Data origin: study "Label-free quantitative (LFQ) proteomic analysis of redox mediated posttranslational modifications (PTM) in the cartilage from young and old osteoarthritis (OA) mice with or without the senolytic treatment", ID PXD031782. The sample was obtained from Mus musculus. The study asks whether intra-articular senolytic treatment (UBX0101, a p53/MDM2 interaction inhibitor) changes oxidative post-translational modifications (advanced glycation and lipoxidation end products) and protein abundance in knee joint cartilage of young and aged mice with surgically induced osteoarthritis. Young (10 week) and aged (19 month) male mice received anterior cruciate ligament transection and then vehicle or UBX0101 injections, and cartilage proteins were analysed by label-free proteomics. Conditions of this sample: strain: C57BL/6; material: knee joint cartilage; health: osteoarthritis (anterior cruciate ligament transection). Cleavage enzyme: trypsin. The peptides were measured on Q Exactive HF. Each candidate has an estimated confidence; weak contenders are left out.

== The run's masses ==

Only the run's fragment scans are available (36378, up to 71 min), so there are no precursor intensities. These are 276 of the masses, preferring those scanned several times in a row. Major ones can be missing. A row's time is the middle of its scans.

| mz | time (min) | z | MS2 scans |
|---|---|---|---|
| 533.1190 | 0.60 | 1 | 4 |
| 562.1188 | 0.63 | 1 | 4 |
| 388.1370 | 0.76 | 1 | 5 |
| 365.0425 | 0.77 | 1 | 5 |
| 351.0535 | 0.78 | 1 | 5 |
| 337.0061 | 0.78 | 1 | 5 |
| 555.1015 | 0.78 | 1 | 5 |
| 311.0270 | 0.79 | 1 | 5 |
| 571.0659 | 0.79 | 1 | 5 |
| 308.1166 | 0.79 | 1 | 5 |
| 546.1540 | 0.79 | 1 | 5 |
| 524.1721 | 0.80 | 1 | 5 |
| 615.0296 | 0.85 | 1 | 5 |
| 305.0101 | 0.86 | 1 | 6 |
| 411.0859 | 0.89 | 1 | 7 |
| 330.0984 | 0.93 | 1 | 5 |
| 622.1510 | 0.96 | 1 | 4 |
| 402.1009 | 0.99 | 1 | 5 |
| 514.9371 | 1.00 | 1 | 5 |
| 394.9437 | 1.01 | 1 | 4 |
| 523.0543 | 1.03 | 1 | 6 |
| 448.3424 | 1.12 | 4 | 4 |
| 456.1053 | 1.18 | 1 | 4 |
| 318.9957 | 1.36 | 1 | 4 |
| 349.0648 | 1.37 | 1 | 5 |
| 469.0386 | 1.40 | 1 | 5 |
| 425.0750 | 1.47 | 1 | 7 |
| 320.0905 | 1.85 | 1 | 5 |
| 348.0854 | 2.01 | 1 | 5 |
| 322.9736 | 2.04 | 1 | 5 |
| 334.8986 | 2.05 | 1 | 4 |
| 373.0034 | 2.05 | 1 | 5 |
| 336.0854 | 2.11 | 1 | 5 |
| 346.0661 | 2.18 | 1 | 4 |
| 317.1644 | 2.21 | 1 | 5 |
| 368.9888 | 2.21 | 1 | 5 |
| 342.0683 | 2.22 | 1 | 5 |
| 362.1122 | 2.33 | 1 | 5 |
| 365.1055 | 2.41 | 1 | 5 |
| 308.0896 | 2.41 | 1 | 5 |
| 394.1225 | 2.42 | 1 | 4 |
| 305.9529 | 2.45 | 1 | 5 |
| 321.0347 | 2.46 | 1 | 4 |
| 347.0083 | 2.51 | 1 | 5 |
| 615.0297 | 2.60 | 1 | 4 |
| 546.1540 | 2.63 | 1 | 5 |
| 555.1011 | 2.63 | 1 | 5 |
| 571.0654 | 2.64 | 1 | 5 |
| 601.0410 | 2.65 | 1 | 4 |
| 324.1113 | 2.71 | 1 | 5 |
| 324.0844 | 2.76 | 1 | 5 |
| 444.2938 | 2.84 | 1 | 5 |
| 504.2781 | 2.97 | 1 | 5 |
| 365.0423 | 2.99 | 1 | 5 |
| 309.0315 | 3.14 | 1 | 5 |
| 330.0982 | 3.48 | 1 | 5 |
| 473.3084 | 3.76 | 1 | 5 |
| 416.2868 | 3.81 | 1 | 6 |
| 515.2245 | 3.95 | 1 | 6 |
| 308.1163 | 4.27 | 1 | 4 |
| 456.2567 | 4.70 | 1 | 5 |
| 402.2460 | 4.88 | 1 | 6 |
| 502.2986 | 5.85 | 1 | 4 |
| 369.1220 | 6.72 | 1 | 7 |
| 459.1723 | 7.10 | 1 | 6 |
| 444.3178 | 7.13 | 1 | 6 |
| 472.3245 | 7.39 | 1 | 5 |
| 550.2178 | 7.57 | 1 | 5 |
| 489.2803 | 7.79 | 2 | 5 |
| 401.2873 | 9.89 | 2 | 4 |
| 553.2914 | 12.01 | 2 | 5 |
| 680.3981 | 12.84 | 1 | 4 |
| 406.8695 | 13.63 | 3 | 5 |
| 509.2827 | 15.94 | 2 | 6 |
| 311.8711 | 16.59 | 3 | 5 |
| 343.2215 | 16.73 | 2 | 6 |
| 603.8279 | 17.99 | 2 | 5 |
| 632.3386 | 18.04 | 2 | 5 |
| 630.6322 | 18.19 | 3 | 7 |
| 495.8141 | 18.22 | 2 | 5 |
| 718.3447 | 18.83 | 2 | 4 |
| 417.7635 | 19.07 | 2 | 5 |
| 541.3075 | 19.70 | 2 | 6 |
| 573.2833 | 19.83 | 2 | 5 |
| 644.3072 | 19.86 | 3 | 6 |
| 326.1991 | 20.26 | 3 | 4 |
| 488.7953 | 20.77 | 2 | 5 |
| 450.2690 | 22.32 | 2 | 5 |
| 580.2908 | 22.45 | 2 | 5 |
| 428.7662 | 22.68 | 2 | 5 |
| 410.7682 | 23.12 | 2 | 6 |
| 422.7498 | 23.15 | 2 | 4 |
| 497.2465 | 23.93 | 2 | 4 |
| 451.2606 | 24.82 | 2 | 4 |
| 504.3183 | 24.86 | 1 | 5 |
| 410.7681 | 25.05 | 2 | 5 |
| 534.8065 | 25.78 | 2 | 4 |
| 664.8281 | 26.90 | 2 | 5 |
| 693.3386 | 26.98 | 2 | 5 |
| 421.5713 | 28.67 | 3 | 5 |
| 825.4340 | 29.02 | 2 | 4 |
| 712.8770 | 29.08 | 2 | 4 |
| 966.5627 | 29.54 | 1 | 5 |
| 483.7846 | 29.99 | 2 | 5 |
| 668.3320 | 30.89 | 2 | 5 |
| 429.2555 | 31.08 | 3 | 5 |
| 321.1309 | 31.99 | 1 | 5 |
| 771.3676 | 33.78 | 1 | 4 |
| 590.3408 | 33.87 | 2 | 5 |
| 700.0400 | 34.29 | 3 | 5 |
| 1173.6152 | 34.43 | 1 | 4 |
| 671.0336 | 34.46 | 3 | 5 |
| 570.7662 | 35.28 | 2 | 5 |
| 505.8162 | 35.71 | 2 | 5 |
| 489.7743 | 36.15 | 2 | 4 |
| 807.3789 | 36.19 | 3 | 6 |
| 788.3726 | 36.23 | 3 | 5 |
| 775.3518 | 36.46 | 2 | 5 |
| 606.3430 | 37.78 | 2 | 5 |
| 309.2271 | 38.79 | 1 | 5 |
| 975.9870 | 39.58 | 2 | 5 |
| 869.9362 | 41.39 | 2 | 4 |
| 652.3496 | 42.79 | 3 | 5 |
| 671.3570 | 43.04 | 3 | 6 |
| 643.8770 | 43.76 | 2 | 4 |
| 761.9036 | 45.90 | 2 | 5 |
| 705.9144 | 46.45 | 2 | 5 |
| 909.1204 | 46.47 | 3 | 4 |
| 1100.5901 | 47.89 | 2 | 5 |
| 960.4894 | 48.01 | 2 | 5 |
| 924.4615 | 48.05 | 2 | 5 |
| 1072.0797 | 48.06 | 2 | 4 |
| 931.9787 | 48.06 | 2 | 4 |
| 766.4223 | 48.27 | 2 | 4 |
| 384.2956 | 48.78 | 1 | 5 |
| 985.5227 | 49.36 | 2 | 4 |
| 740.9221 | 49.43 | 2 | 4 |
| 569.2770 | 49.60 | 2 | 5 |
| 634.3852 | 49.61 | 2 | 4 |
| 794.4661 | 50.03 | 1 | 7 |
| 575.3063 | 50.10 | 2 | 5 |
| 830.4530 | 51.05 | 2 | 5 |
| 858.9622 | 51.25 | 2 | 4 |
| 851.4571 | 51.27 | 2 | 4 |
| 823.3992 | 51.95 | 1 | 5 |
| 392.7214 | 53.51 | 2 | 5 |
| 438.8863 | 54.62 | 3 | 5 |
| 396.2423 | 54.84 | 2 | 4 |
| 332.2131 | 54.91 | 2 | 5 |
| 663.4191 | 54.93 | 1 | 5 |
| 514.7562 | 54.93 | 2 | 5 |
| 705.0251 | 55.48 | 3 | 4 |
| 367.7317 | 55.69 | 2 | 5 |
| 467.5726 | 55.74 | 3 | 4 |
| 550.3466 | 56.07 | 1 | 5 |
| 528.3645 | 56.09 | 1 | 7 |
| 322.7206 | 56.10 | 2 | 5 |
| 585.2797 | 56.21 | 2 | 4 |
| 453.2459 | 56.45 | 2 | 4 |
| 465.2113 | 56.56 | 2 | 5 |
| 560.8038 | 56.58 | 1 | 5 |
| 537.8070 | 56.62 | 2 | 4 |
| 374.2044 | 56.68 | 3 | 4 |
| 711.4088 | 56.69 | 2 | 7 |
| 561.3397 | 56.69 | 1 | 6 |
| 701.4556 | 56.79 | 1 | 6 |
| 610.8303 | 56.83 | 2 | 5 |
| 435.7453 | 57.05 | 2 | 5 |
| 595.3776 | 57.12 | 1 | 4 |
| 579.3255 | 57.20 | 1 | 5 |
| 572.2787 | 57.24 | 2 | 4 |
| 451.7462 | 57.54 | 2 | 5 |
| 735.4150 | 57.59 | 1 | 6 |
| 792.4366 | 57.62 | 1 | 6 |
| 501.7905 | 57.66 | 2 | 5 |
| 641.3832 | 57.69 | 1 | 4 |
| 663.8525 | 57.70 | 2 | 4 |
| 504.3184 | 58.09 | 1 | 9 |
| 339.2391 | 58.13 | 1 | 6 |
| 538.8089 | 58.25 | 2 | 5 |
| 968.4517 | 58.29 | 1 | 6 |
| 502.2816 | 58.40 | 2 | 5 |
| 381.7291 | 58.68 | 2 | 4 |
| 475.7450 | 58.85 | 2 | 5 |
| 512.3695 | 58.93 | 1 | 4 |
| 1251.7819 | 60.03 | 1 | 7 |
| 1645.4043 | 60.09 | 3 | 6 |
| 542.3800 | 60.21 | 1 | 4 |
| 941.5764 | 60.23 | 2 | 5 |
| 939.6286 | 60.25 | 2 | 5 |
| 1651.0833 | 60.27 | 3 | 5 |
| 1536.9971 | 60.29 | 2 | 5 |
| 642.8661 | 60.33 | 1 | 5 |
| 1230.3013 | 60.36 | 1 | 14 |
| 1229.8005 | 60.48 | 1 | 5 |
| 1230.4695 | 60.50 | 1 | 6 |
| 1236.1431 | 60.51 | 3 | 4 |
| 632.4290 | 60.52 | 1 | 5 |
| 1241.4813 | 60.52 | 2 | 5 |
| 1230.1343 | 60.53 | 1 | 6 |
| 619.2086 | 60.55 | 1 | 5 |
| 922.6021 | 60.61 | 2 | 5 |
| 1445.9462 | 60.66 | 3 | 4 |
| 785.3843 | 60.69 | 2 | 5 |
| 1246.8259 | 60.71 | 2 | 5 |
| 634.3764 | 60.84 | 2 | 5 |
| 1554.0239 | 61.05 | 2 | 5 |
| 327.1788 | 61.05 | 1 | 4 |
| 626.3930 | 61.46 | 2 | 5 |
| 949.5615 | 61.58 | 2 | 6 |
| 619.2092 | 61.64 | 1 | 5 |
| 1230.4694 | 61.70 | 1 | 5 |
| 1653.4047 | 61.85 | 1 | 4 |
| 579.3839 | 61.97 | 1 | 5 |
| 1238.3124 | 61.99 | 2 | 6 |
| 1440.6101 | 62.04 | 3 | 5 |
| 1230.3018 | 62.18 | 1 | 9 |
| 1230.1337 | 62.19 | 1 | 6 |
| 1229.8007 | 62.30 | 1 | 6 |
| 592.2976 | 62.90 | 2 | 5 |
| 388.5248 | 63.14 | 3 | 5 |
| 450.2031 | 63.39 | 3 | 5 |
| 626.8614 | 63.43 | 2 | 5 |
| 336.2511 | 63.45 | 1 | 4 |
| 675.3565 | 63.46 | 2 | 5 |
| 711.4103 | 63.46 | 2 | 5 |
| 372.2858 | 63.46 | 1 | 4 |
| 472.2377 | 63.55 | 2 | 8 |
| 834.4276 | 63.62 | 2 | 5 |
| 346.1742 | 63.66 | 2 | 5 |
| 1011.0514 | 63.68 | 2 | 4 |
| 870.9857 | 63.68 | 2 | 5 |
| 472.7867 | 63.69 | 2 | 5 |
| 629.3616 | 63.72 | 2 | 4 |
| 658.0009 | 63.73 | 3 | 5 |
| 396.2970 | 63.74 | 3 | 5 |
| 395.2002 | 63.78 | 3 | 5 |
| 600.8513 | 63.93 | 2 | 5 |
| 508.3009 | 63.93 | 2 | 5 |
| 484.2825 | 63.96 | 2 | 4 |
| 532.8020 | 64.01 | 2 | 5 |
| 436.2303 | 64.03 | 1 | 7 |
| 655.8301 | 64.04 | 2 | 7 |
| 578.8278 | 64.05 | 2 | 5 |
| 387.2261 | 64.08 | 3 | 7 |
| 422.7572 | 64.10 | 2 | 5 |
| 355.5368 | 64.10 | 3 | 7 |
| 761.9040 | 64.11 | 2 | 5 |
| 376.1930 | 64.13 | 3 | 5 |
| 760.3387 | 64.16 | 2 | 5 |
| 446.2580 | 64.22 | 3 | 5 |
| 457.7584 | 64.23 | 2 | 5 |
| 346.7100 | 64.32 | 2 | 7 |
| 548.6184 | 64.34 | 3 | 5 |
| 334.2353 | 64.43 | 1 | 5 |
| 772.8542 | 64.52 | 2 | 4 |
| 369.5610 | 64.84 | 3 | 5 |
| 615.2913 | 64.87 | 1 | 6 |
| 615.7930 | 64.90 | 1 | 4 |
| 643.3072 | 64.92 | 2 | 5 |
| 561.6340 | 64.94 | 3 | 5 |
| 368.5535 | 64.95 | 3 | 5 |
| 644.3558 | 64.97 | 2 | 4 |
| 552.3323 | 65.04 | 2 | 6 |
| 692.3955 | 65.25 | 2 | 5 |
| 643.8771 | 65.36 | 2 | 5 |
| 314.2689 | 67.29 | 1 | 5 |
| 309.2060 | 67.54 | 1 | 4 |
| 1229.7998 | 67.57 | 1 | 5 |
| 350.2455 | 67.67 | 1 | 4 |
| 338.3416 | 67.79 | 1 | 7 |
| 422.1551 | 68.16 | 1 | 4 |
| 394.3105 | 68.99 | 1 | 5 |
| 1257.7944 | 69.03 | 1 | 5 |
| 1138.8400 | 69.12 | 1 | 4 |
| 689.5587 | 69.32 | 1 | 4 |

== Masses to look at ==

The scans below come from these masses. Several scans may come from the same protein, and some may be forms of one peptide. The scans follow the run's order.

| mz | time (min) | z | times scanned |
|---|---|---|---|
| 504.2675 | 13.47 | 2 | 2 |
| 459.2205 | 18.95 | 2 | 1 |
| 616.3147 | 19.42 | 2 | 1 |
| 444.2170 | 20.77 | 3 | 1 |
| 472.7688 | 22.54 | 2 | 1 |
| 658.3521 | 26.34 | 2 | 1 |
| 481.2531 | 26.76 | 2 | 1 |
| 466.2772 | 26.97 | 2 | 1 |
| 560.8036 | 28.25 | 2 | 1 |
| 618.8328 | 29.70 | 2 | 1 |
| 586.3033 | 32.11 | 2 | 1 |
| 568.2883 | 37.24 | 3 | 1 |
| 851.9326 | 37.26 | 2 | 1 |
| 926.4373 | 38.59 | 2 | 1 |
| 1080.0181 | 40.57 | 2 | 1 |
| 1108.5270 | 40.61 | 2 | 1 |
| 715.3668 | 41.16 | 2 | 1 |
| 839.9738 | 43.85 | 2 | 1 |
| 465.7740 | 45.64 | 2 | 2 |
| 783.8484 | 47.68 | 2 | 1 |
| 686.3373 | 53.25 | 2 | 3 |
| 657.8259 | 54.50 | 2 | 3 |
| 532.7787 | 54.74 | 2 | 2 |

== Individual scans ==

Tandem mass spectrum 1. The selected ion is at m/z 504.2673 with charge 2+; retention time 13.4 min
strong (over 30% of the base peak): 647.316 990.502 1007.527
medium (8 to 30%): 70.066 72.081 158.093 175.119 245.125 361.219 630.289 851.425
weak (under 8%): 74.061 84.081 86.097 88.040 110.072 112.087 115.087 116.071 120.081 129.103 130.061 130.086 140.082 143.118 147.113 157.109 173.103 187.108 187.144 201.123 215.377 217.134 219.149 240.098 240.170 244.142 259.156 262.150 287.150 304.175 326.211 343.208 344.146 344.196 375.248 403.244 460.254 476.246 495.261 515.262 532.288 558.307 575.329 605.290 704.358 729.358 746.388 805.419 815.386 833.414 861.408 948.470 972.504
Possible sequences:
  RFVEDVSR | 99%
Source protein: Collagen alpha-2(VI) chain (Col6a2, Q02788)
Ions assigned:
m/z 72.081: imm V
m/z 88.040: imm D
m/z 112.087: imm R-17
m/z 120.081: imm F
m/z 157.109: y1-18
m/z 158.093: y1-17
m/z 175.119: y1
m/z 187.108: internal-VS
m/z 244.142: y2-18
m/z 245.125: y2-17
m/z 262.150: y2
m/z 287.150: b2-17
m/z 304.175: b2
m/z 343.208: y3-18
m/z 344.146: internal-VED
m/z 344.196: y3-17
m/z 361.219: y3
m/z 375.248: a3
m/z 403.244: b3
m/z 476.246: y4
m/z 495.261: p-18^2
m/z 515.262: b4-17
m/z 532.288: b4
m/z 605.290: y5
m/z 630.289: b5-17
m/z 647.316: b5
m/z 704.358: y6
m/z 729.358: b6-17
m/z 746.388: b6
m/z 805.419: a7
m/z 833.414: b7
m/z 851.425: y7
m/z 1007.527: p

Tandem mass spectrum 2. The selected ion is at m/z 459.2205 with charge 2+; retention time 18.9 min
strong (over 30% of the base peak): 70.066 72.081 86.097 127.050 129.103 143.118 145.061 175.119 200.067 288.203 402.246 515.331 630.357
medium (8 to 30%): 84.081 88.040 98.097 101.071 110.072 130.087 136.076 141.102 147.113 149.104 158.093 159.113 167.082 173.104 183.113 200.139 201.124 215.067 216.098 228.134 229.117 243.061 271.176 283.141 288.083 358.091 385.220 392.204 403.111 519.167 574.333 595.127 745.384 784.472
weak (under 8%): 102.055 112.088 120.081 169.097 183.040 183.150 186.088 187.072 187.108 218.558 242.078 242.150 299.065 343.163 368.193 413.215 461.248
Possible sequences:
  [Carbamidomethyl]-DDDLNLR | 90%
Source protein: Collagen alpha-2(VI) chain (Col6a2, Q02788)
Ions assigned:
m/z 86.097: imm L/I
m/z 88.040: imm D
m/z 112.088: imm R-17
m/z 145.061: a1
m/z 158.093: y1-17
m/z 175.119: y1
m/z 200.139: internal-LN-28
m/z 201.124: internal-DL-28
m/z 228.134: internal-LN
m/z 229.117: internal-DL
m/z 271.176: y2-17
m/z 288.083: b2
m/z 288.203: y2
m/z 343.163: internal-DLN
m/z 385.220: y3-17
m/z 402.246: y3
m/z 403.111: b3
m/z 515.331: y4
m/z 630.357: y5
m/z 745.384: y6

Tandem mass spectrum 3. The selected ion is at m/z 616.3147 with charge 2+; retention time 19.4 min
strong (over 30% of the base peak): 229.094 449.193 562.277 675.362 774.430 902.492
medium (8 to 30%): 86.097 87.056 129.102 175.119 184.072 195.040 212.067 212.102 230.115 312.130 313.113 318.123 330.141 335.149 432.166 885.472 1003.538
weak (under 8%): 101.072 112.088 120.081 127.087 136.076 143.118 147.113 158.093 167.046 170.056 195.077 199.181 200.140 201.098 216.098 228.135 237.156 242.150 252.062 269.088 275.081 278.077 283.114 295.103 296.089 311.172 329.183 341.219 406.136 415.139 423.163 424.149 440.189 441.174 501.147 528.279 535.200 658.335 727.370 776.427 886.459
Possible sequences:
  NNTQVLINC[Carbamidomethyl]R | 99%
Source protein: Small nuclear ribonucleoprotein Sm D2 (Snrpd2, P62317)
Ions assigned:
m/z 86.097: imm L/I
m/z 87.056: a1
m/z 101.072: imm Q
m/z 112.088: imm R-17
m/z 158.093: y1-17
m/z 175.119: y1
m/z 200.140: internal-QV-28
m/z 201.098: a2
m/z 212.067: b2-17
m/z 212.102: internal-TQ-18
m/z 216.098: internal-NT
m/z 228.135: internal-QV
m/z 229.094: b2
m/z 230.115: internal-TQ
m/z 275.081: internal-NC[Carbamidomethyl]
m/z 311.172: internal-TQV-18
m/z 312.130: b3-18
m/z 313.113: b3-17
m/z 318.123: y2-17
m/z 329.183: internal-TQV
m/z 330.141: b3
m/z 335.149: y2
m/z 341.219: internal-QVL
m/z 432.166: y3-17
m/z 440.189: b4-18
m/z 441.174: b4-17
m/z 449.193: y3
m/z 562.277: y4
m/z 658.335: y5-17
m/z 675.362: y5
m/z 774.430: y6
m/z 902.492: y7
m/z 1003.538: y8

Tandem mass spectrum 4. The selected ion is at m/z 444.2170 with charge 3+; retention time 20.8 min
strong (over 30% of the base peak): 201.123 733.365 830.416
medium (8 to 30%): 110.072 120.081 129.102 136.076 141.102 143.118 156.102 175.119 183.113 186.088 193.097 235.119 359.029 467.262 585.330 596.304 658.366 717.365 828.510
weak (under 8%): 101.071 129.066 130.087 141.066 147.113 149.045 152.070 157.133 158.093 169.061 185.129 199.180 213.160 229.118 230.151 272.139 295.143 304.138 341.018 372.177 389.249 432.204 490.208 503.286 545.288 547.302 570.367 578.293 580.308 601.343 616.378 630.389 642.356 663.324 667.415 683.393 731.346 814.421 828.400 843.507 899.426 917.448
Possible sequences: no confident match

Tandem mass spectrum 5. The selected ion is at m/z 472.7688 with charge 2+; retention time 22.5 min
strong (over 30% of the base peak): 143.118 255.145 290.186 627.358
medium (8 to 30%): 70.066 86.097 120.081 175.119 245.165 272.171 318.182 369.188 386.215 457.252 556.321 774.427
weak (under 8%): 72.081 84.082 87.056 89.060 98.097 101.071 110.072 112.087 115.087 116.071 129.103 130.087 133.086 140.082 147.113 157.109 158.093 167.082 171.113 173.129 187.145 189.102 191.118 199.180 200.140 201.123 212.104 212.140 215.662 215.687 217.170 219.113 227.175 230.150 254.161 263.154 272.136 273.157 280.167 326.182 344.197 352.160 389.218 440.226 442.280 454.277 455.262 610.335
Possible sequences:
  [Carbamidomethyl]-LFAVAPNR | 85%
  something else | 15%
Source protein: Collagen alpha-2(VI) chain (Col6a2, Q02788)
Ions assigned:
m/z 70.066: imm P
m/z 72.081: imm V
m/z 86.097: imm L/I
m/z 87.056: imm N
m/z 112.087: imm R-17
m/z 120.081: imm F
m/z 143.118: a1
m/z 157.109: y1-18
m/z 158.093: y1-17
m/z 171.113: b1
m/z 175.119: y1
m/z 191.118: internal-FA-28
m/z 212.104: internal-PN
m/z 219.113: internal-FA
m/z 272.136: y2-17
m/z 290.186: a2
m/z 318.182: b2
m/z 369.188: y3-17
m/z 386.215: y3
m/z 389.218: b3
m/z 440.226: y4-17
m/z 457.252: y4
m/z 556.321: y5
m/z 610.335: y6-17
m/z 627.358: y6
m/z 774.427: y7

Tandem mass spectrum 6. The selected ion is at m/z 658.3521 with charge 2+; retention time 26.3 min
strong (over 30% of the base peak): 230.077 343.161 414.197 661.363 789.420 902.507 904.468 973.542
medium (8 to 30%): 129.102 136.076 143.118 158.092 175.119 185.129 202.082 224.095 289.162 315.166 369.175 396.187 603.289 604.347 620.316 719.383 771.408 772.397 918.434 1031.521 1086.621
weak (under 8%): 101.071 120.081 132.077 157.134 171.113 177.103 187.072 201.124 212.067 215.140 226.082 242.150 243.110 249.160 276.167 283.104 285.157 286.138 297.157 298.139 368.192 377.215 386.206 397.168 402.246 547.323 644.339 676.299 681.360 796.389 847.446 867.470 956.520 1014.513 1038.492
Possible sequences:
  [Carbamidomethyl]-GDIALQGGGLTTR | 70%
  something else | 30%
Source protein: CD177 antigen (Cd177, Q8R2S8), if the peptide is right
Ions assigned:
m/z 101.071: imm Q
m/z 143.118: internal-GL-28
m/z 157.134: internal-IA-28
m/z 158.092: y1-17
m/z 171.113: internal-GL
m/z 175.119: y1
m/z 185.129: internal-IA
m/z 202.082: a2
m/z 212.067: b2-18
m/z 215.140: internal-LT
m/z 230.077: b2
m/z 242.150: internal-LQ
m/z 243.110: internal-QGG
m/z 276.167: y2
m/z 285.157: internal-GGGL
m/z 315.166: a3
m/z 343.161: b3
m/z 377.215: y3
m/z 386.206: y8-18^2
m/z 396.187: b4-18
m/z 414.197: b4
m/z 547.323: y5
m/z 604.347: y6
m/z 644.339: y7-17
m/z 661.363: y7
m/z 771.408: y8-18
m/z 772.397: y8-17
m/z 789.420: y8
m/z 902.507: y9
m/z 956.520: y10-17
m/z 973.542: y10
m/z 1086.621: y11

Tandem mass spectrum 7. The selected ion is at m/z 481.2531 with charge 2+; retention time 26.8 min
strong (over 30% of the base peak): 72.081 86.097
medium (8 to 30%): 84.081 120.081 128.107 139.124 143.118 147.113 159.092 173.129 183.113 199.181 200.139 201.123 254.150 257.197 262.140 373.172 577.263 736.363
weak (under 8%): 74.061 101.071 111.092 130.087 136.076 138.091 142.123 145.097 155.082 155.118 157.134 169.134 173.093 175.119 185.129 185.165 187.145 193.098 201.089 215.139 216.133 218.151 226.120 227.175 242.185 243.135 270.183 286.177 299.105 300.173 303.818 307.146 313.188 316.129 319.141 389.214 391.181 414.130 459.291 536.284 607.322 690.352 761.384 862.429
Possible sequences:
  VTALWEDK | 99%
Source protein: DNA (cytosine-5)-methyltransferase 1 (Dnmt1, P13864)
Ions assigned:
m/z 72.081: imm V
m/z 74.061: imm T
m/z 84.081: imm K-17
m/z 86.097: imm L/I
m/z 130.087: y1-17
m/z 145.097: internal-TA-28
m/z 147.113: y1
m/z 155.082: internal-TA-18
m/z 157.134: internal-AL-28
m/z 159.092: imm W
m/z 173.093: internal-TA
m/z 173.129: a2
m/z 183.113: b2-18
m/z 185.129: internal-AL
m/z 201.123: b2
m/z 254.150: b3-18
m/z 262.140: y2
m/z 286.177: internal-TAL
m/z 300.173: internal-LW
m/z 316.129: internal-WE
m/z 373.172: y3-18
m/z 391.181: y3
m/z 577.263: y4
m/z 690.352: y5
m/z 761.384: y6
m/z 862.429: y7

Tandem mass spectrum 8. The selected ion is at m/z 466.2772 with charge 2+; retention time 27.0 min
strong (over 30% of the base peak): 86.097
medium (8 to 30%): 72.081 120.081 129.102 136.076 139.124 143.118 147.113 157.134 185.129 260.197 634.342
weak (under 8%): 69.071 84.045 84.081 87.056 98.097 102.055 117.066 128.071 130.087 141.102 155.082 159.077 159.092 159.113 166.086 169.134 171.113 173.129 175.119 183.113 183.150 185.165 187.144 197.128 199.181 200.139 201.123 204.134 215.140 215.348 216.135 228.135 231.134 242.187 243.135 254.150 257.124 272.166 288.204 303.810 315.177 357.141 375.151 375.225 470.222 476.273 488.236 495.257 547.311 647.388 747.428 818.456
Possible sequences:
  IALSATDLK | 99%
Source protein: Myomesin-1 (Myom1, Q62234)
Ions assigned:
m/z 84.081: imm K-17
m/z 86.097: imm L/I
m/z 129.102: y1-18
m/z 130.087: y1-17
m/z 147.113: y1
m/z 157.134: a2
m/z 159.077: internal-SA
m/z 173.129: internal-LS-28
m/z 183.113: internal-LS-18
m/z 185.129: b2
m/z 201.123: internal-LS
m/z 242.187: y2-18
m/z 260.197: y2
m/z 375.151: internal-SATD
m/z 375.225: y3
m/z 476.273: y4
m/z 547.311: y5
m/z 634.342: y6
m/z 747.428: y7
m/z 818.456: y8

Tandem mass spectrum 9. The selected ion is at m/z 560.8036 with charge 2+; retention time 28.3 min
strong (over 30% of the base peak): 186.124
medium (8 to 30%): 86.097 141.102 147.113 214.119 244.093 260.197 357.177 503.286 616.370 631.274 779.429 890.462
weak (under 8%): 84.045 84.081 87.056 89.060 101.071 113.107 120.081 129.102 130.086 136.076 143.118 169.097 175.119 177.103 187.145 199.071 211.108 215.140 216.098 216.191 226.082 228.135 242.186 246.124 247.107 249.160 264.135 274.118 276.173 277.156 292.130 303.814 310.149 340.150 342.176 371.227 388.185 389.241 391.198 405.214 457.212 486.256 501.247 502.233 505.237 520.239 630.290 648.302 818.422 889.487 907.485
Possible sequences:
  [Carbamidomethyl]-GVQYLNEIK | 70%
  something else | 30%
Source protein: Elongation factor 2 (Eef2, P58252), if the peptide is right
Ions assigned:
m/z 84.045: imm E-18
m/z 84.081: imm K-17
m/z 86.097: imm L/I
m/z 87.056: a1
m/z 101.071: imm Q
m/z 129.102: y1-18
m/z 130.086: y1-17
m/z 136.076: imm Y
m/z 147.113: y1
m/z 186.124: a2
m/z 214.119: b2
m/z 216.098: internal-NE-28
m/z 226.082: internal-NE-18
m/z 228.135: internal-VQ
m/z 242.186: y2-18
m/z 244.093: internal-NE
m/z 249.160: internal-YL-28
m/z 260.197: y2
m/z 264.135: internal-QY-28
m/z 277.156: internal-YL
m/z 292.130: internal-QY
m/z 342.176: b3
m/z 357.177: internal-LNE
m/z 371.227: y3-18
m/z 389.241: y3
m/z 391.198: internal-VQY
m/z 405.214: internal-QYL
m/z 486.256: y4-17
m/z 503.286: y4
m/z 505.237: b4
m/z 520.239: internal-YLNE
m/z 616.370: y5
m/z 779.429: y6
m/z 889.487: y7-18
m/z 890.462: y7-17
m/z 907.485: y7

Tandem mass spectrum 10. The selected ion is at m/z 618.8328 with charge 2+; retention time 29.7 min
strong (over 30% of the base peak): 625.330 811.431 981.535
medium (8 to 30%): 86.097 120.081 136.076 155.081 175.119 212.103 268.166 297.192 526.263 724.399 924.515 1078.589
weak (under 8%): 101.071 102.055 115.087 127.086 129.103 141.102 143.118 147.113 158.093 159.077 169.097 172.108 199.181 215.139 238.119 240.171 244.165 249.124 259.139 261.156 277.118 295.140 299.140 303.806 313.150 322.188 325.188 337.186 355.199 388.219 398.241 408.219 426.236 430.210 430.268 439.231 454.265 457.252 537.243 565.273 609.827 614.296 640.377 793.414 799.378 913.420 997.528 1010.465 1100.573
Possible sequences:
  TGPGLSVVSYTR | 99%
Source protein: CD177 antigen (Cd177, Q8R2S8)
Ions assigned:
m/z 86.097: imm L/I
m/z 127.086: internal-GP-28
m/z 136.076: imm Y
m/z 155.081: internal-GP
m/z 158.093: y1-17
m/z 159.077: b2
m/z 175.119: y1
m/z 212.103: internal-GPG
m/z 238.119: b3-18
m/z 259.139: y2-17
m/z 268.166: internal-PGL
m/z 295.140: b4-18
m/z 313.150: b4
m/z 325.188: internal-GPGL
m/z 355.199: internal-PGLS
m/z 398.241: a5
m/z 426.236: b5
m/z 439.231: y3
m/z 454.265: internal-PGLSV
m/z 526.263: y4
m/z 609.827: p-18^2
m/z 625.330: y5
m/z 724.399: y6
m/z 793.414: y7-18
m/z 811.431: y7
m/z 924.515: y8
m/z 981.535: y9
m/z 1078.589: y10

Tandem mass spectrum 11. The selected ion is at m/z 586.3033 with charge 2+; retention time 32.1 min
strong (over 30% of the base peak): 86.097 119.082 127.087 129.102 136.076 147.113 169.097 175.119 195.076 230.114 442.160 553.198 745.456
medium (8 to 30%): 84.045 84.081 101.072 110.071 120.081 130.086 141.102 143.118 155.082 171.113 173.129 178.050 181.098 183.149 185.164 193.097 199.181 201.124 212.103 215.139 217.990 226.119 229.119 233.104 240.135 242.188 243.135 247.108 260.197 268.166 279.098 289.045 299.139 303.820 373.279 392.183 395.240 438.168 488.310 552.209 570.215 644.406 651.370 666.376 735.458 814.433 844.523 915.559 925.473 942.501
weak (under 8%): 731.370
Possible sequences:
  TQQYYDILK | 99%
Source protein: Medium-chain acyl-CoA ligase ACSF2, mitochondrial (Acsf2, Q8VCW8)
Ions assigned:
m/z 84.045: imm Q-17
m/z 84.081: imm K-17
m/z 86.097: imm L/I
m/z 101.072: imm Q
m/z 129.102: y1-18
m/z 130.086: y1-17
m/z 136.076: imm Y
m/z 147.113: y1
m/z 212.103: b2-18
m/z 230.114: b2
m/z 242.188: y2-18
m/z 260.197: y2
m/z 373.279: y3
m/z 392.183: internal-YDI
m/z 442.160: internal-YYD
m/z 488.310: y4
m/z 651.370: y5
m/z 814.433: y6
m/z 925.473: y7-17
m/z 942.501: y7

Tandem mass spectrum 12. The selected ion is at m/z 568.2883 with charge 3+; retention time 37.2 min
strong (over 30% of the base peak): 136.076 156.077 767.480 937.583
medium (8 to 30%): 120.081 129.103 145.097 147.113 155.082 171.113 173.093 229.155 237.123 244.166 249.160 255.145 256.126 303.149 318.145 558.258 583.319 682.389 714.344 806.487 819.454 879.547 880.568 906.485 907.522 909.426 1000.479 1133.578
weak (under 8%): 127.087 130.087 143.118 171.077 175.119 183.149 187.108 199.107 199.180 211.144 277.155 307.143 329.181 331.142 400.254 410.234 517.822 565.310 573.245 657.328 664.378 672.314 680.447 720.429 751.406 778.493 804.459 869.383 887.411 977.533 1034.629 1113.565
Possible sequences:
  ATYLNSFSHVGTGIVH | 90%
Source protein: Collagen alpha-2(VI) chain (Col6a2, Q02788)
Ions assigned:
m/z 120.081: imm F
m/z 136.076: imm Y
m/z 143.118: internal-GI-28
m/z 145.097: a2
m/z 155.082: b2-18
m/z 156.077: y1
m/z 171.113: internal-GI
m/z 173.093: b2
m/z 249.160: internal-YL-28
m/z 255.145: y2
m/z 277.155: internal-YL
m/z 318.145: b3-18
m/z 329.181: internal-GTGI
m/z 410.234: y8^2
m/z 565.310: y6-18
m/z 583.319: y6
m/z 664.378: y7-18
m/z 682.389: y7
m/z 819.454: y8
m/z 906.485: y9

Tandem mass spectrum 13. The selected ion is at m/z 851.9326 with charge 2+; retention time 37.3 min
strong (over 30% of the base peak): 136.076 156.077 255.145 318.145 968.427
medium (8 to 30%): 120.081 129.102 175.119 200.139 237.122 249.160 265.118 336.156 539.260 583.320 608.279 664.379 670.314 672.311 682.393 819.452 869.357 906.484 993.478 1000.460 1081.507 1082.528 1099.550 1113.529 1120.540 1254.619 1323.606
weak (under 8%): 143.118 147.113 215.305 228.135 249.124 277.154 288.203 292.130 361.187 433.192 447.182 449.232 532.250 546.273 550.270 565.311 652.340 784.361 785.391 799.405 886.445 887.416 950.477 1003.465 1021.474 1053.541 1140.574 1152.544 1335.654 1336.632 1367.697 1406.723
The same neutral mass as scan 12, in a different charge state and at about the same time. Shared peaks include that scan's y1, y2, y6, y7, y8 and y9.
Possible sequences:
  ATYLNSFSHVGTGIVH | 99%
Source protein: Collagen alpha-2(VI) chain (Col6a2, Q02788)
Ions assigned:
m/z 120.081: imm F
m/z 136.076: imm Y
m/z 156.077: y1
m/z 200.139: internal-LN-28
m/z 228.135: internal-LN
m/z 237.122: internal-TY-28
m/z 249.160: internal-YL-28
m/z 255.145: y2
m/z 265.118: internal-TY
m/z 277.154: internal-YL
m/z 318.145: b3-18
m/z 336.156: b3
m/z 449.232: b4
m/z 565.311: y6-18
m/z 583.320: y6
m/z 664.379: y7-18
m/z 682.393: y7
m/z 819.452: y8
m/z 906.484: y9
m/z 993.478: a9
m/z 1003.465: b9-18
m/z 1021.474: b9
m/z 1053.541: y10
m/z 1120.540: b10
m/z 1140.574: y11
m/z 1254.619: y12
m/z 1335.654: b13
m/z 1367.697: y13

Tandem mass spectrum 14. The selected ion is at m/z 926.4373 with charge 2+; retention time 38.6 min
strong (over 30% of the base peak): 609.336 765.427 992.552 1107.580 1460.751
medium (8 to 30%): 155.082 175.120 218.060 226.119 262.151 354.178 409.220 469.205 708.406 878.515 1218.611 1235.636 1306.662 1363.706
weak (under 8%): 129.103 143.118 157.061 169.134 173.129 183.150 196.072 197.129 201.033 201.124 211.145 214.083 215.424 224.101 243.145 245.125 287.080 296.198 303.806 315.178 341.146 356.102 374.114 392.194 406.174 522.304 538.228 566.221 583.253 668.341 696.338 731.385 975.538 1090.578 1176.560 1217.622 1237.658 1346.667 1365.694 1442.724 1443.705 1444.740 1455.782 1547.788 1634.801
Possible sequences:
  GC[Carbamidomethyl]SSPGAQDNIGVSIFSR | 99%
Source protein: CD177 antigen (Cd177, Q8R2S8)
Ions assigned:
m/z 155.082: internal-PG
m/z 173.129: internal-SI-28
m/z 175.120: y1
m/z 201.124: internal-SI
m/z 218.060: b2
m/z 226.119: internal-PGA
m/z 245.125: y2-17
m/z 262.151: y2
m/z 287.080: b3-18
m/z 354.178: internal-PGAQ
m/z 374.114: b4-18
m/z 392.194: y3-17
m/z 409.220: y3
m/z 469.205: internal-PGAQD
m/z 522.304: y4
m/z 609.336: y5
m/z 708.406: y6
m/z 765.427: y7
m/z 878.515: y8
m/z 992.552: y9
m/z 1107.580: y10
m/z 1217.622: y11-18
m/z 1218.611: y11-17
m/z 1235.636: y11
m/z 1346.667: y13-17
m/z 1363.706: y13
m/z 1460.751: y14
m/z 1547.788: y15
m/z 1634.801: y16

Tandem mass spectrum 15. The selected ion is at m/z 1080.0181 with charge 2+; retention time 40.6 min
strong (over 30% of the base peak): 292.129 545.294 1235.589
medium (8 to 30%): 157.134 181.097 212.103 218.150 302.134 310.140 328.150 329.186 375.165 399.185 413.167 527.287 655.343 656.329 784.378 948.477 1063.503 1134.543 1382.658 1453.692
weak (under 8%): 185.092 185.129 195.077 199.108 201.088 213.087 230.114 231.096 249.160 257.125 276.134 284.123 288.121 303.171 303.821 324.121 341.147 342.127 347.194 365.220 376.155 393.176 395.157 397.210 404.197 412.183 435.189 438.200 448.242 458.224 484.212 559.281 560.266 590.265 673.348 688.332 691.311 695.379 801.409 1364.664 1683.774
Possible sequences:
  ALYQTEAFTADFQQPTEAK | 99%
Source protein: Serine (or cysteine) peptidase inhibitor, clade A, member 3K (Serpina3k, A0A0R4J0I1)
Ions assigned:
m/z 157.134: a2
m/z 181.097: internal-PT-18
m/z 185.129: b2
m/z 199.108: internal-PT
m/z 201.088: internal-EA
m/z 212.103: internal-QT-18
m/z 213.087: internal-TE-18
m/z 218.150: y2
m/z 230.114: internal-QT
m/z 231.096: internal-TE
m/z 257.125: internal-QQ
m/z 276.134: internal-FQ
m/z 284.123: internal-TEA-18
m/z 288.121: internal-TAD
m/z 292.129: internal-YQ
m/z 302.134: internal-TEA
m/z 310.140: internal-PTE-18
m/z 328.150: internal-PTE
m/z 329.186: y3-18
m/z 347.194: y3
m/z 375.165: internal-YQT-18
m/z 393.176: internal-YQT
m/z 399.185: internal-PTEA
m/z 435.189: internal-FTAD
m/z 448.242: y4
m/z 527.287: y5-18
m/z 545.294: y5
m/z 559.281: b5-18
m/z 560.266: b5-17
m/z 655.343: y6-18
m/z 656.329: y6-17
m/z 673.348: y6
m/z 688.332: b6-18
m/z 784.378: y7-17
m/z 801.409: y7
m/z 948.477: y8
m/z 1063.503: y9
m/z 1134.543: y10
m/z 1235.589: y11
m/z 1382.658: y12
m/z 1453.692: y13
m/z 1683.774: y15

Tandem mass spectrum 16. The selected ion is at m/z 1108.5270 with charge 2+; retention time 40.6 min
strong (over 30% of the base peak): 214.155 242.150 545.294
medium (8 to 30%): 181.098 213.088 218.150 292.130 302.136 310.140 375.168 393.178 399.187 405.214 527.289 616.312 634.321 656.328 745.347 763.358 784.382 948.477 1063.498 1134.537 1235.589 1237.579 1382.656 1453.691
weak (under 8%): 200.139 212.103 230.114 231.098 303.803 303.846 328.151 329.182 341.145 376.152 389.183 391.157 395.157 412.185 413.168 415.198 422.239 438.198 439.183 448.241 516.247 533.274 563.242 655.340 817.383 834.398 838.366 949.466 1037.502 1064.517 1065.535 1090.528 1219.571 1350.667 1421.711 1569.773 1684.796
Against scan 15, the neutral mass is about 57.02 Da heavier. The peaks in common include scan 15's y4, y5, y8, y9, y10, y11, y12 and y13. Shifted by that mass: that scan's b2 to 242.150.
Possible sequences:
  [Carbamidomethyl]-ALYQTEAFTADFQQPTEAK | 70%
  something else | 30%
Source protein: Serine (or cysteine) peptidase inhibitor, clade A, member 3K (Serpina3k, A0A0R4J0I1), if the peptide is right
Ions assigned:
m/z 200.139: y2-18
m/z 212.103: internal-QT-18
m/z 213.088: internal-TE-18
m/z 214.155: a2
m/z 218.150: y2
m/z 230.114: internal-QT
m/z 231.098: internal-TE
m/z 242.150: b2
m/z 292.130: internal-YQ
m/z 302.136: internal-TEA
m/z 310.140: internal-PTE-18
m/z 328.151: internal-PTE
m/z 329.182: y3-18
m/z 375.168: internal-YQT-18
m/z 393.178: internal-YQT
m/z 399.187: internal-PTEA
m/z 405.214: b3
m/z 448.241: y4
m/z 516.247: b4-17
m/z 527.289: y5-18
m/z 533.274: b4
m/z 545.294: y5
m/z 616.312: b5-18
m/z 634.321: b5
m/z 655.340: y6-18
m/z 656.328: y6-17
m/z 745.347: b6-18
m/z 763.358: b6
m/z 784.382: y7-17
m/z 817.383: b7-17
m/z 834.398: b7
m/z 948.477: y8
m/z 1063.498: y9
m/z 1064.517: b9-18
m/z 1134.537: y10
m/z 1235.589: y11
m/z 1382.656: y12
m/z 1453.691: y13

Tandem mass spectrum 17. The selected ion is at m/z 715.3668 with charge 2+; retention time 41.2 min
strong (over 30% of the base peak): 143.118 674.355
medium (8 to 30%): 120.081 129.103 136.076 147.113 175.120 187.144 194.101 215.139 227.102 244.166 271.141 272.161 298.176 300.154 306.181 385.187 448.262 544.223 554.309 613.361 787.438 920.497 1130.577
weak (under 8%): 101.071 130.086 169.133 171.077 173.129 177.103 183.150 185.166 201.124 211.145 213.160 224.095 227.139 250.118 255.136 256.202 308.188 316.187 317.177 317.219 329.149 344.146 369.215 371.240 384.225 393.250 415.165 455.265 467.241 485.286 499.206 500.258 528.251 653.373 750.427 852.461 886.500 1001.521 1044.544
Possible sequences:
  [Carbamidomethyl]-LEEDVLPEMGIK | 65%
  LE[Carbamidomethyl]EDVLPEMGIK | 5%
  something else | 30%
Source protein: Serine (or cysteine) peptidase inhibitor, clade A, member 3K (Serpina3k, A0A0R4J0I1), if the peptide is right
Ions assigned (best match):
m/z 129.103: y1-18
m/z 130.086: y1-17
m/z 143.118: a1
m/z 147.113: y1
m/z 183.150: internal-LP-28
m/z 185.166: internal-VL-28
m/z 211.145: internal-LP
m/z 213.160: internal-VL
m/z 227.102: internal-PE
m/z 272.161: a2
m/z 300.154: b2
m/z 317.219: y3
m/z 344.146: internal-EDV
m/z 415.165: internal-PEMG
m/z 448.262: y4
m/z 528.251: internal-PEMGI
m/z 544.223: b4
m/z 674.355: y6
m/z 787.438: y7
m/z 886.500: y8
m/z 1001.521: y9
m/z 1130.577: y10

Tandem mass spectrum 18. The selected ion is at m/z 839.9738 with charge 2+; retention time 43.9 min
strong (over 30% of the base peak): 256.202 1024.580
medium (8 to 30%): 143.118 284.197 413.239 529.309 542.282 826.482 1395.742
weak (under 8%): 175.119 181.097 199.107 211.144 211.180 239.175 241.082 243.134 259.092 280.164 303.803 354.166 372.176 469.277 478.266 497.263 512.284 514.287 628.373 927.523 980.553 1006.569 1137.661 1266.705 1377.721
Possible sequences:
  [Carbamidomethyl]-ILEELPTPTVPGSLR | 70%
  something else | 30%
Source protein: CD177 antigen (Cd177, Q8R2S8), if the peptide is right
Ions assigned:
m/z 143.118: a1
m/z 175.119: y1
m/z 181.097: internal-PT-18
m/z 199.107: internal-PT
m/z 211.144: internal-LP
m/z 241.082: internal-EE-18
m/z 243.134: internal-LE
m/z 256.202: a2
m/z 259.092: internal-EE
m/z 284.197: b2
m/z 354.166: internal-LEE-18
m/z 372.176: internal-LEE
m/z 413.239: b3
m/z 512.284: y5-17
m/z 514.287: a4
m/z 529.309: y5
m/z 542.282: b4
m/z 628.373: y6
m/z 826.482: y8
m/z 927.523: y9
m/z 1006.569: y10-18
m/z 1024.580: y10
m/z 1137.661: y11
m/z 1266.705: y12
m/z 1395.742: y13

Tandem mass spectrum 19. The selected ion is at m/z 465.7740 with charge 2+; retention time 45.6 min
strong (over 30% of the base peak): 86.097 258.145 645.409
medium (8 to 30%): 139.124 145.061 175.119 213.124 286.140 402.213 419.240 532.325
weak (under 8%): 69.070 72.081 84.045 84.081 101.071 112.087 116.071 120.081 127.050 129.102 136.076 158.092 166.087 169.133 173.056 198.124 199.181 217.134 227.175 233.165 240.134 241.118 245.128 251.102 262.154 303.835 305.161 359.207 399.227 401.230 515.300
Possible sequences:
  [Carbamidomethyl]-DIILPFR | 85%
  something else | 15%
Source protein: AP-2 complex subunit mu (Ap2m1, P84091)
Ions assigned:
m/z 86.097: imm L/I
m/z 112.087: imm R-17
m/z 120.081: imm F
m/z 145.061: a1
m/z 158.092: y1-17
m/z 173.056: b1
m/z 175.119: y1
m/z 199.181: internal-II-28
m/z 217.134: internal-PF-28
m/z 227.175: internal-II
m/z 245.128: internal-PF
m/z 258.145: a2
m/z 286.140: b2
m/z 305.161: y2-17
m/z 399.227: b3
m/z 401.230: y3-18
m/z 402.213: y3-17
m/z 419.240: y3
m/z 515.300: y4-17
m/z 532.325: y4
m/z 645.409: y5

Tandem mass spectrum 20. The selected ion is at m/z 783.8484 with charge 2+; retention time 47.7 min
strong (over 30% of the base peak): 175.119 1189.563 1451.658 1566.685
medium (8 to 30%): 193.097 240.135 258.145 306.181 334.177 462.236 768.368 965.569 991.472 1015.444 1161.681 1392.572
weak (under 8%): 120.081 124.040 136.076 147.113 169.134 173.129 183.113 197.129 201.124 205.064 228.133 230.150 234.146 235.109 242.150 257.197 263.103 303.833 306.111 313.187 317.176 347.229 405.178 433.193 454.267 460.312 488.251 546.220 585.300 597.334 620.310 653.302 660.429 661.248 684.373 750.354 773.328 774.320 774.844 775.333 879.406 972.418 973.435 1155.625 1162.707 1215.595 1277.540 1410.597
Possible sequences: no confident match

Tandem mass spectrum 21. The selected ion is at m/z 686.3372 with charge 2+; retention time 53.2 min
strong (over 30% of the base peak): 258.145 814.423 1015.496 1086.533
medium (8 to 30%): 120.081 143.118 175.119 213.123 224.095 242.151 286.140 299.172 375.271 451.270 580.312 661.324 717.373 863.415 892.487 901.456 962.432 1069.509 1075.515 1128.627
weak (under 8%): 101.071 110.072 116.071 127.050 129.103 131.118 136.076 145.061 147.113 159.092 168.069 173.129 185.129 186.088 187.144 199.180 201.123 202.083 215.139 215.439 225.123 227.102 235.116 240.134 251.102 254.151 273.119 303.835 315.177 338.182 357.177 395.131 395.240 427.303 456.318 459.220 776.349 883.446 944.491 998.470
Possible sequences:
  [Carbamidomethyl]-DIANSPHELYR | 65%
  something else | 35%
Source protein: Collagen alpha-2(VI) chain (Col6a2, Q02788), if the peptide is right
Ions assigned:
m/z 110.072: imm H
m/z 136.076: imm Y
m/z 145.061: a1
m/z 175.119: y1
m/z 185.129: internal-IA
m/z 186.088: internal-AN
m/z 202.083: internal-NS
m/z 258.145: a2
m/z 273.119: internal-ANS
m/z 286.140: b2
m/z 299.172: internal-IAN
m/z 338.182: y2
m/z 357.177: b3
m/z 451.270: y3
m/z 580.312: y4
m/z 717.373: y5
m/z 814.423: y6
m/z 883.446: y7-18
m/z 901.456: y7
m/z 998.470: y8-17
m/z 1015.496: y8
m/z 1069.509: y9-17
m/z 1086.533: y9

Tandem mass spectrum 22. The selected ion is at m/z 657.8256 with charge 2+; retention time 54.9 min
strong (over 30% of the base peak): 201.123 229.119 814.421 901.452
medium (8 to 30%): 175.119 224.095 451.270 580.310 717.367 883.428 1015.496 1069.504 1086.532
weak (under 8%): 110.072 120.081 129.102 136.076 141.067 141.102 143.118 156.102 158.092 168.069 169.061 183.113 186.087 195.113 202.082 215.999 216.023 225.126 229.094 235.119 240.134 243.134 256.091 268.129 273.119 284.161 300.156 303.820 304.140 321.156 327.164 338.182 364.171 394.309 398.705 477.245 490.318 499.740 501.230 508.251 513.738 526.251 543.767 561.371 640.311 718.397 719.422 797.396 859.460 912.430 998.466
Possible sequences:
  DIANSPHELYR | 99%
Source protein: Collagen alpha-2(VI) chain (Col6a2, Q02788)
Ions assigned:
m/z 110.072: imm H
m/z 136.076: imm Y
m/z 158.092: y1-17
m/z 175.119: y1
m/z 186.087: internal-AN
m/z 201.123: a2
m/z 202.082: internal-NS
m/z 229.119: b2
m/z 235.119: internal-PH
m/z 243.134: internal-EL
m/z 273.119: internal-ANS
m/z 300.156: b3
m/z 321.156: y2-17
m/z 338.182: y2
m/z 398.705: y6-18^2
m/z 451.270: y3
m/z 477.245: internal-PHEL
m/z 499.740: y8-17^2
m/z 501.230: b5
m/z 508.251: y8^2
m/z 543.767: y9^2
m/z 580.310: y4
m/z 640.311: internal-PHELY
m/z 717.367: y5
m/z 797.396: y6-17
m/z 814.421: y6
m/z 901.452: y7
m/z 998.466: y8-17
m/z 1015.496: y8
m/z 1069.504: y9-17
m/z 1086.532: y9

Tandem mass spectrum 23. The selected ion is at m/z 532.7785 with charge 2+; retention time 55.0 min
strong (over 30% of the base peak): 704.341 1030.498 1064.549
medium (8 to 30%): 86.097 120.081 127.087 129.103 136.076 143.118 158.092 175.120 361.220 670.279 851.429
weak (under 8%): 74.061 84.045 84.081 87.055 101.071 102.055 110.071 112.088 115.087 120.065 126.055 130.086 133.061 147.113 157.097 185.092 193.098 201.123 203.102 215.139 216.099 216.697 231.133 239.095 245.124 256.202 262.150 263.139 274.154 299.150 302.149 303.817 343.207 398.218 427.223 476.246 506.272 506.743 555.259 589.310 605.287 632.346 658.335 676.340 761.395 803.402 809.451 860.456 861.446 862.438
Against scan 1, the neutral mass is about 57.02 Da heavier. Shared peaks include scan 1's y1, y2, y3, y4, y5 and y7. Moved by the same mass: scan 1's b4 to 589.310, b5 to 704.341, b6 to 803.402.
Possible sequences:
  [Carbamidomethyl]-RFVEDVSR | 85%
  something else | 15%
Source protein: Collagen alpha-2(VI) chain (Col6a2, Q02788)
Ions assigned:
m/z 84.045: imm E-18
m/z 102.055: imm E
m/z 112.088: imm R-17
m/z 120.081: imm F
m/z 158.092: y1-17
m/z 175.120: y1
m/z 245.124: y2-17
m/z 262.150: y2
m/z 343.207: y3-18
m/z 361.220: y3
m/z 476.246: y4
m/z 589.310: b4
m/z 605.287: y5
m/z 676.340: a5
m/z 704.341: b5
m/z 803.402: b6
m/z 851.429: y7
m/z 1064.549: p

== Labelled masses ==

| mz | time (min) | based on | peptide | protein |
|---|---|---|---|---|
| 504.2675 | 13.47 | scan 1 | RFVEDVSR | Col6a2 |
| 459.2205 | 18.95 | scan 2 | [Carbamidomethyl]-DDDLNLR | Col6a2 |
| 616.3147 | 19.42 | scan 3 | NNTQVLINC[Carbamidomethyl]R | Snrpd2 |
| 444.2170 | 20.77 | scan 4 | not assigned | - |
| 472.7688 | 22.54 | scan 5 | [Carbamidomethyl]-LFAVAPNR | Col6a2 |
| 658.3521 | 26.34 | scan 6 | [Carbamidomethyl]-GDIALQGGGLTTR (uncertain) | Cd177, if the peptide is right |
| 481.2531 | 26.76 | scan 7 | VTALWEDK | Dnmt1 |
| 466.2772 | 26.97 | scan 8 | IALSATDLK | Myom1 |
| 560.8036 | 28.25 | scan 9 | [Carbamidomethyl]-GVQYLNEIK (uncertain) | Eef2, if the peptide is right |
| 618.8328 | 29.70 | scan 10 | TGPGLSVVSYTR | Cd177 |
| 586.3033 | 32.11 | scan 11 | TQQYYDILK | Acsf2 |
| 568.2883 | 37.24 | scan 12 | ATYLNSFSHVGTGIVH | Col6a2 |
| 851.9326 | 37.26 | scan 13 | ATYLNSFSHVGTGIVH | Col6a2 |
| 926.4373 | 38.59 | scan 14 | GC[Carbamidomethyl]SSPGAQDNIGVSIFSR | Cd177 |
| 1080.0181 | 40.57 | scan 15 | ALYQTEAFTADFQQPTEAK | Serpina3k |
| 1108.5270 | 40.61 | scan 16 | [Carbamidomethyl]-ALYQTEAFTADFQQPTEAK (uncertain) | Serpina3k, if the peptide is right |
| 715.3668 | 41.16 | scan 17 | [Carbamidomethyl]-LEEDVLPEMGIK (uncertain) | Serpina3k, if the peptide is right |
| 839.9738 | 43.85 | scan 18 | [Carbamidomethyl]-ILEELPTPTVPGSLR (uncertain) | Cd177, if the peptide is right |
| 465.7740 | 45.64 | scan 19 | [Carbamidomethyl]-DIILPFR | Ap2m1 |
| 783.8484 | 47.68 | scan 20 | not assigned | - |
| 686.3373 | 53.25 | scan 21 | [Carbamidomethyl]-DIANSPHELYR (uncertain) | Col6a2, if the peptide is right |
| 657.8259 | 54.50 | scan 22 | DIANSPHELYR | Col6a2 |
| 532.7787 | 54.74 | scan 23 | [Carbamidomethyl]-RFVEDVSR | Col6a2 |

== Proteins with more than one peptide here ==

- Scans 1, 2, 5, 12, 13, 22 and 23: 5 peptides of Collagen alpha-2(VI) chain (Col6a2, Q02788). These scans cover residues 202-209, 218-228, 754-760, 869-876 and 923-938 of its 1034 residues. Scan 21 may belong here too.
- Scans 10 and 14: 2 peptides of CD177 antigen (Cd177, Q8R2S8). These scans cover residues 92-103 and 644-661 of its 817 residues. Scans 6 and 18 may belong here too.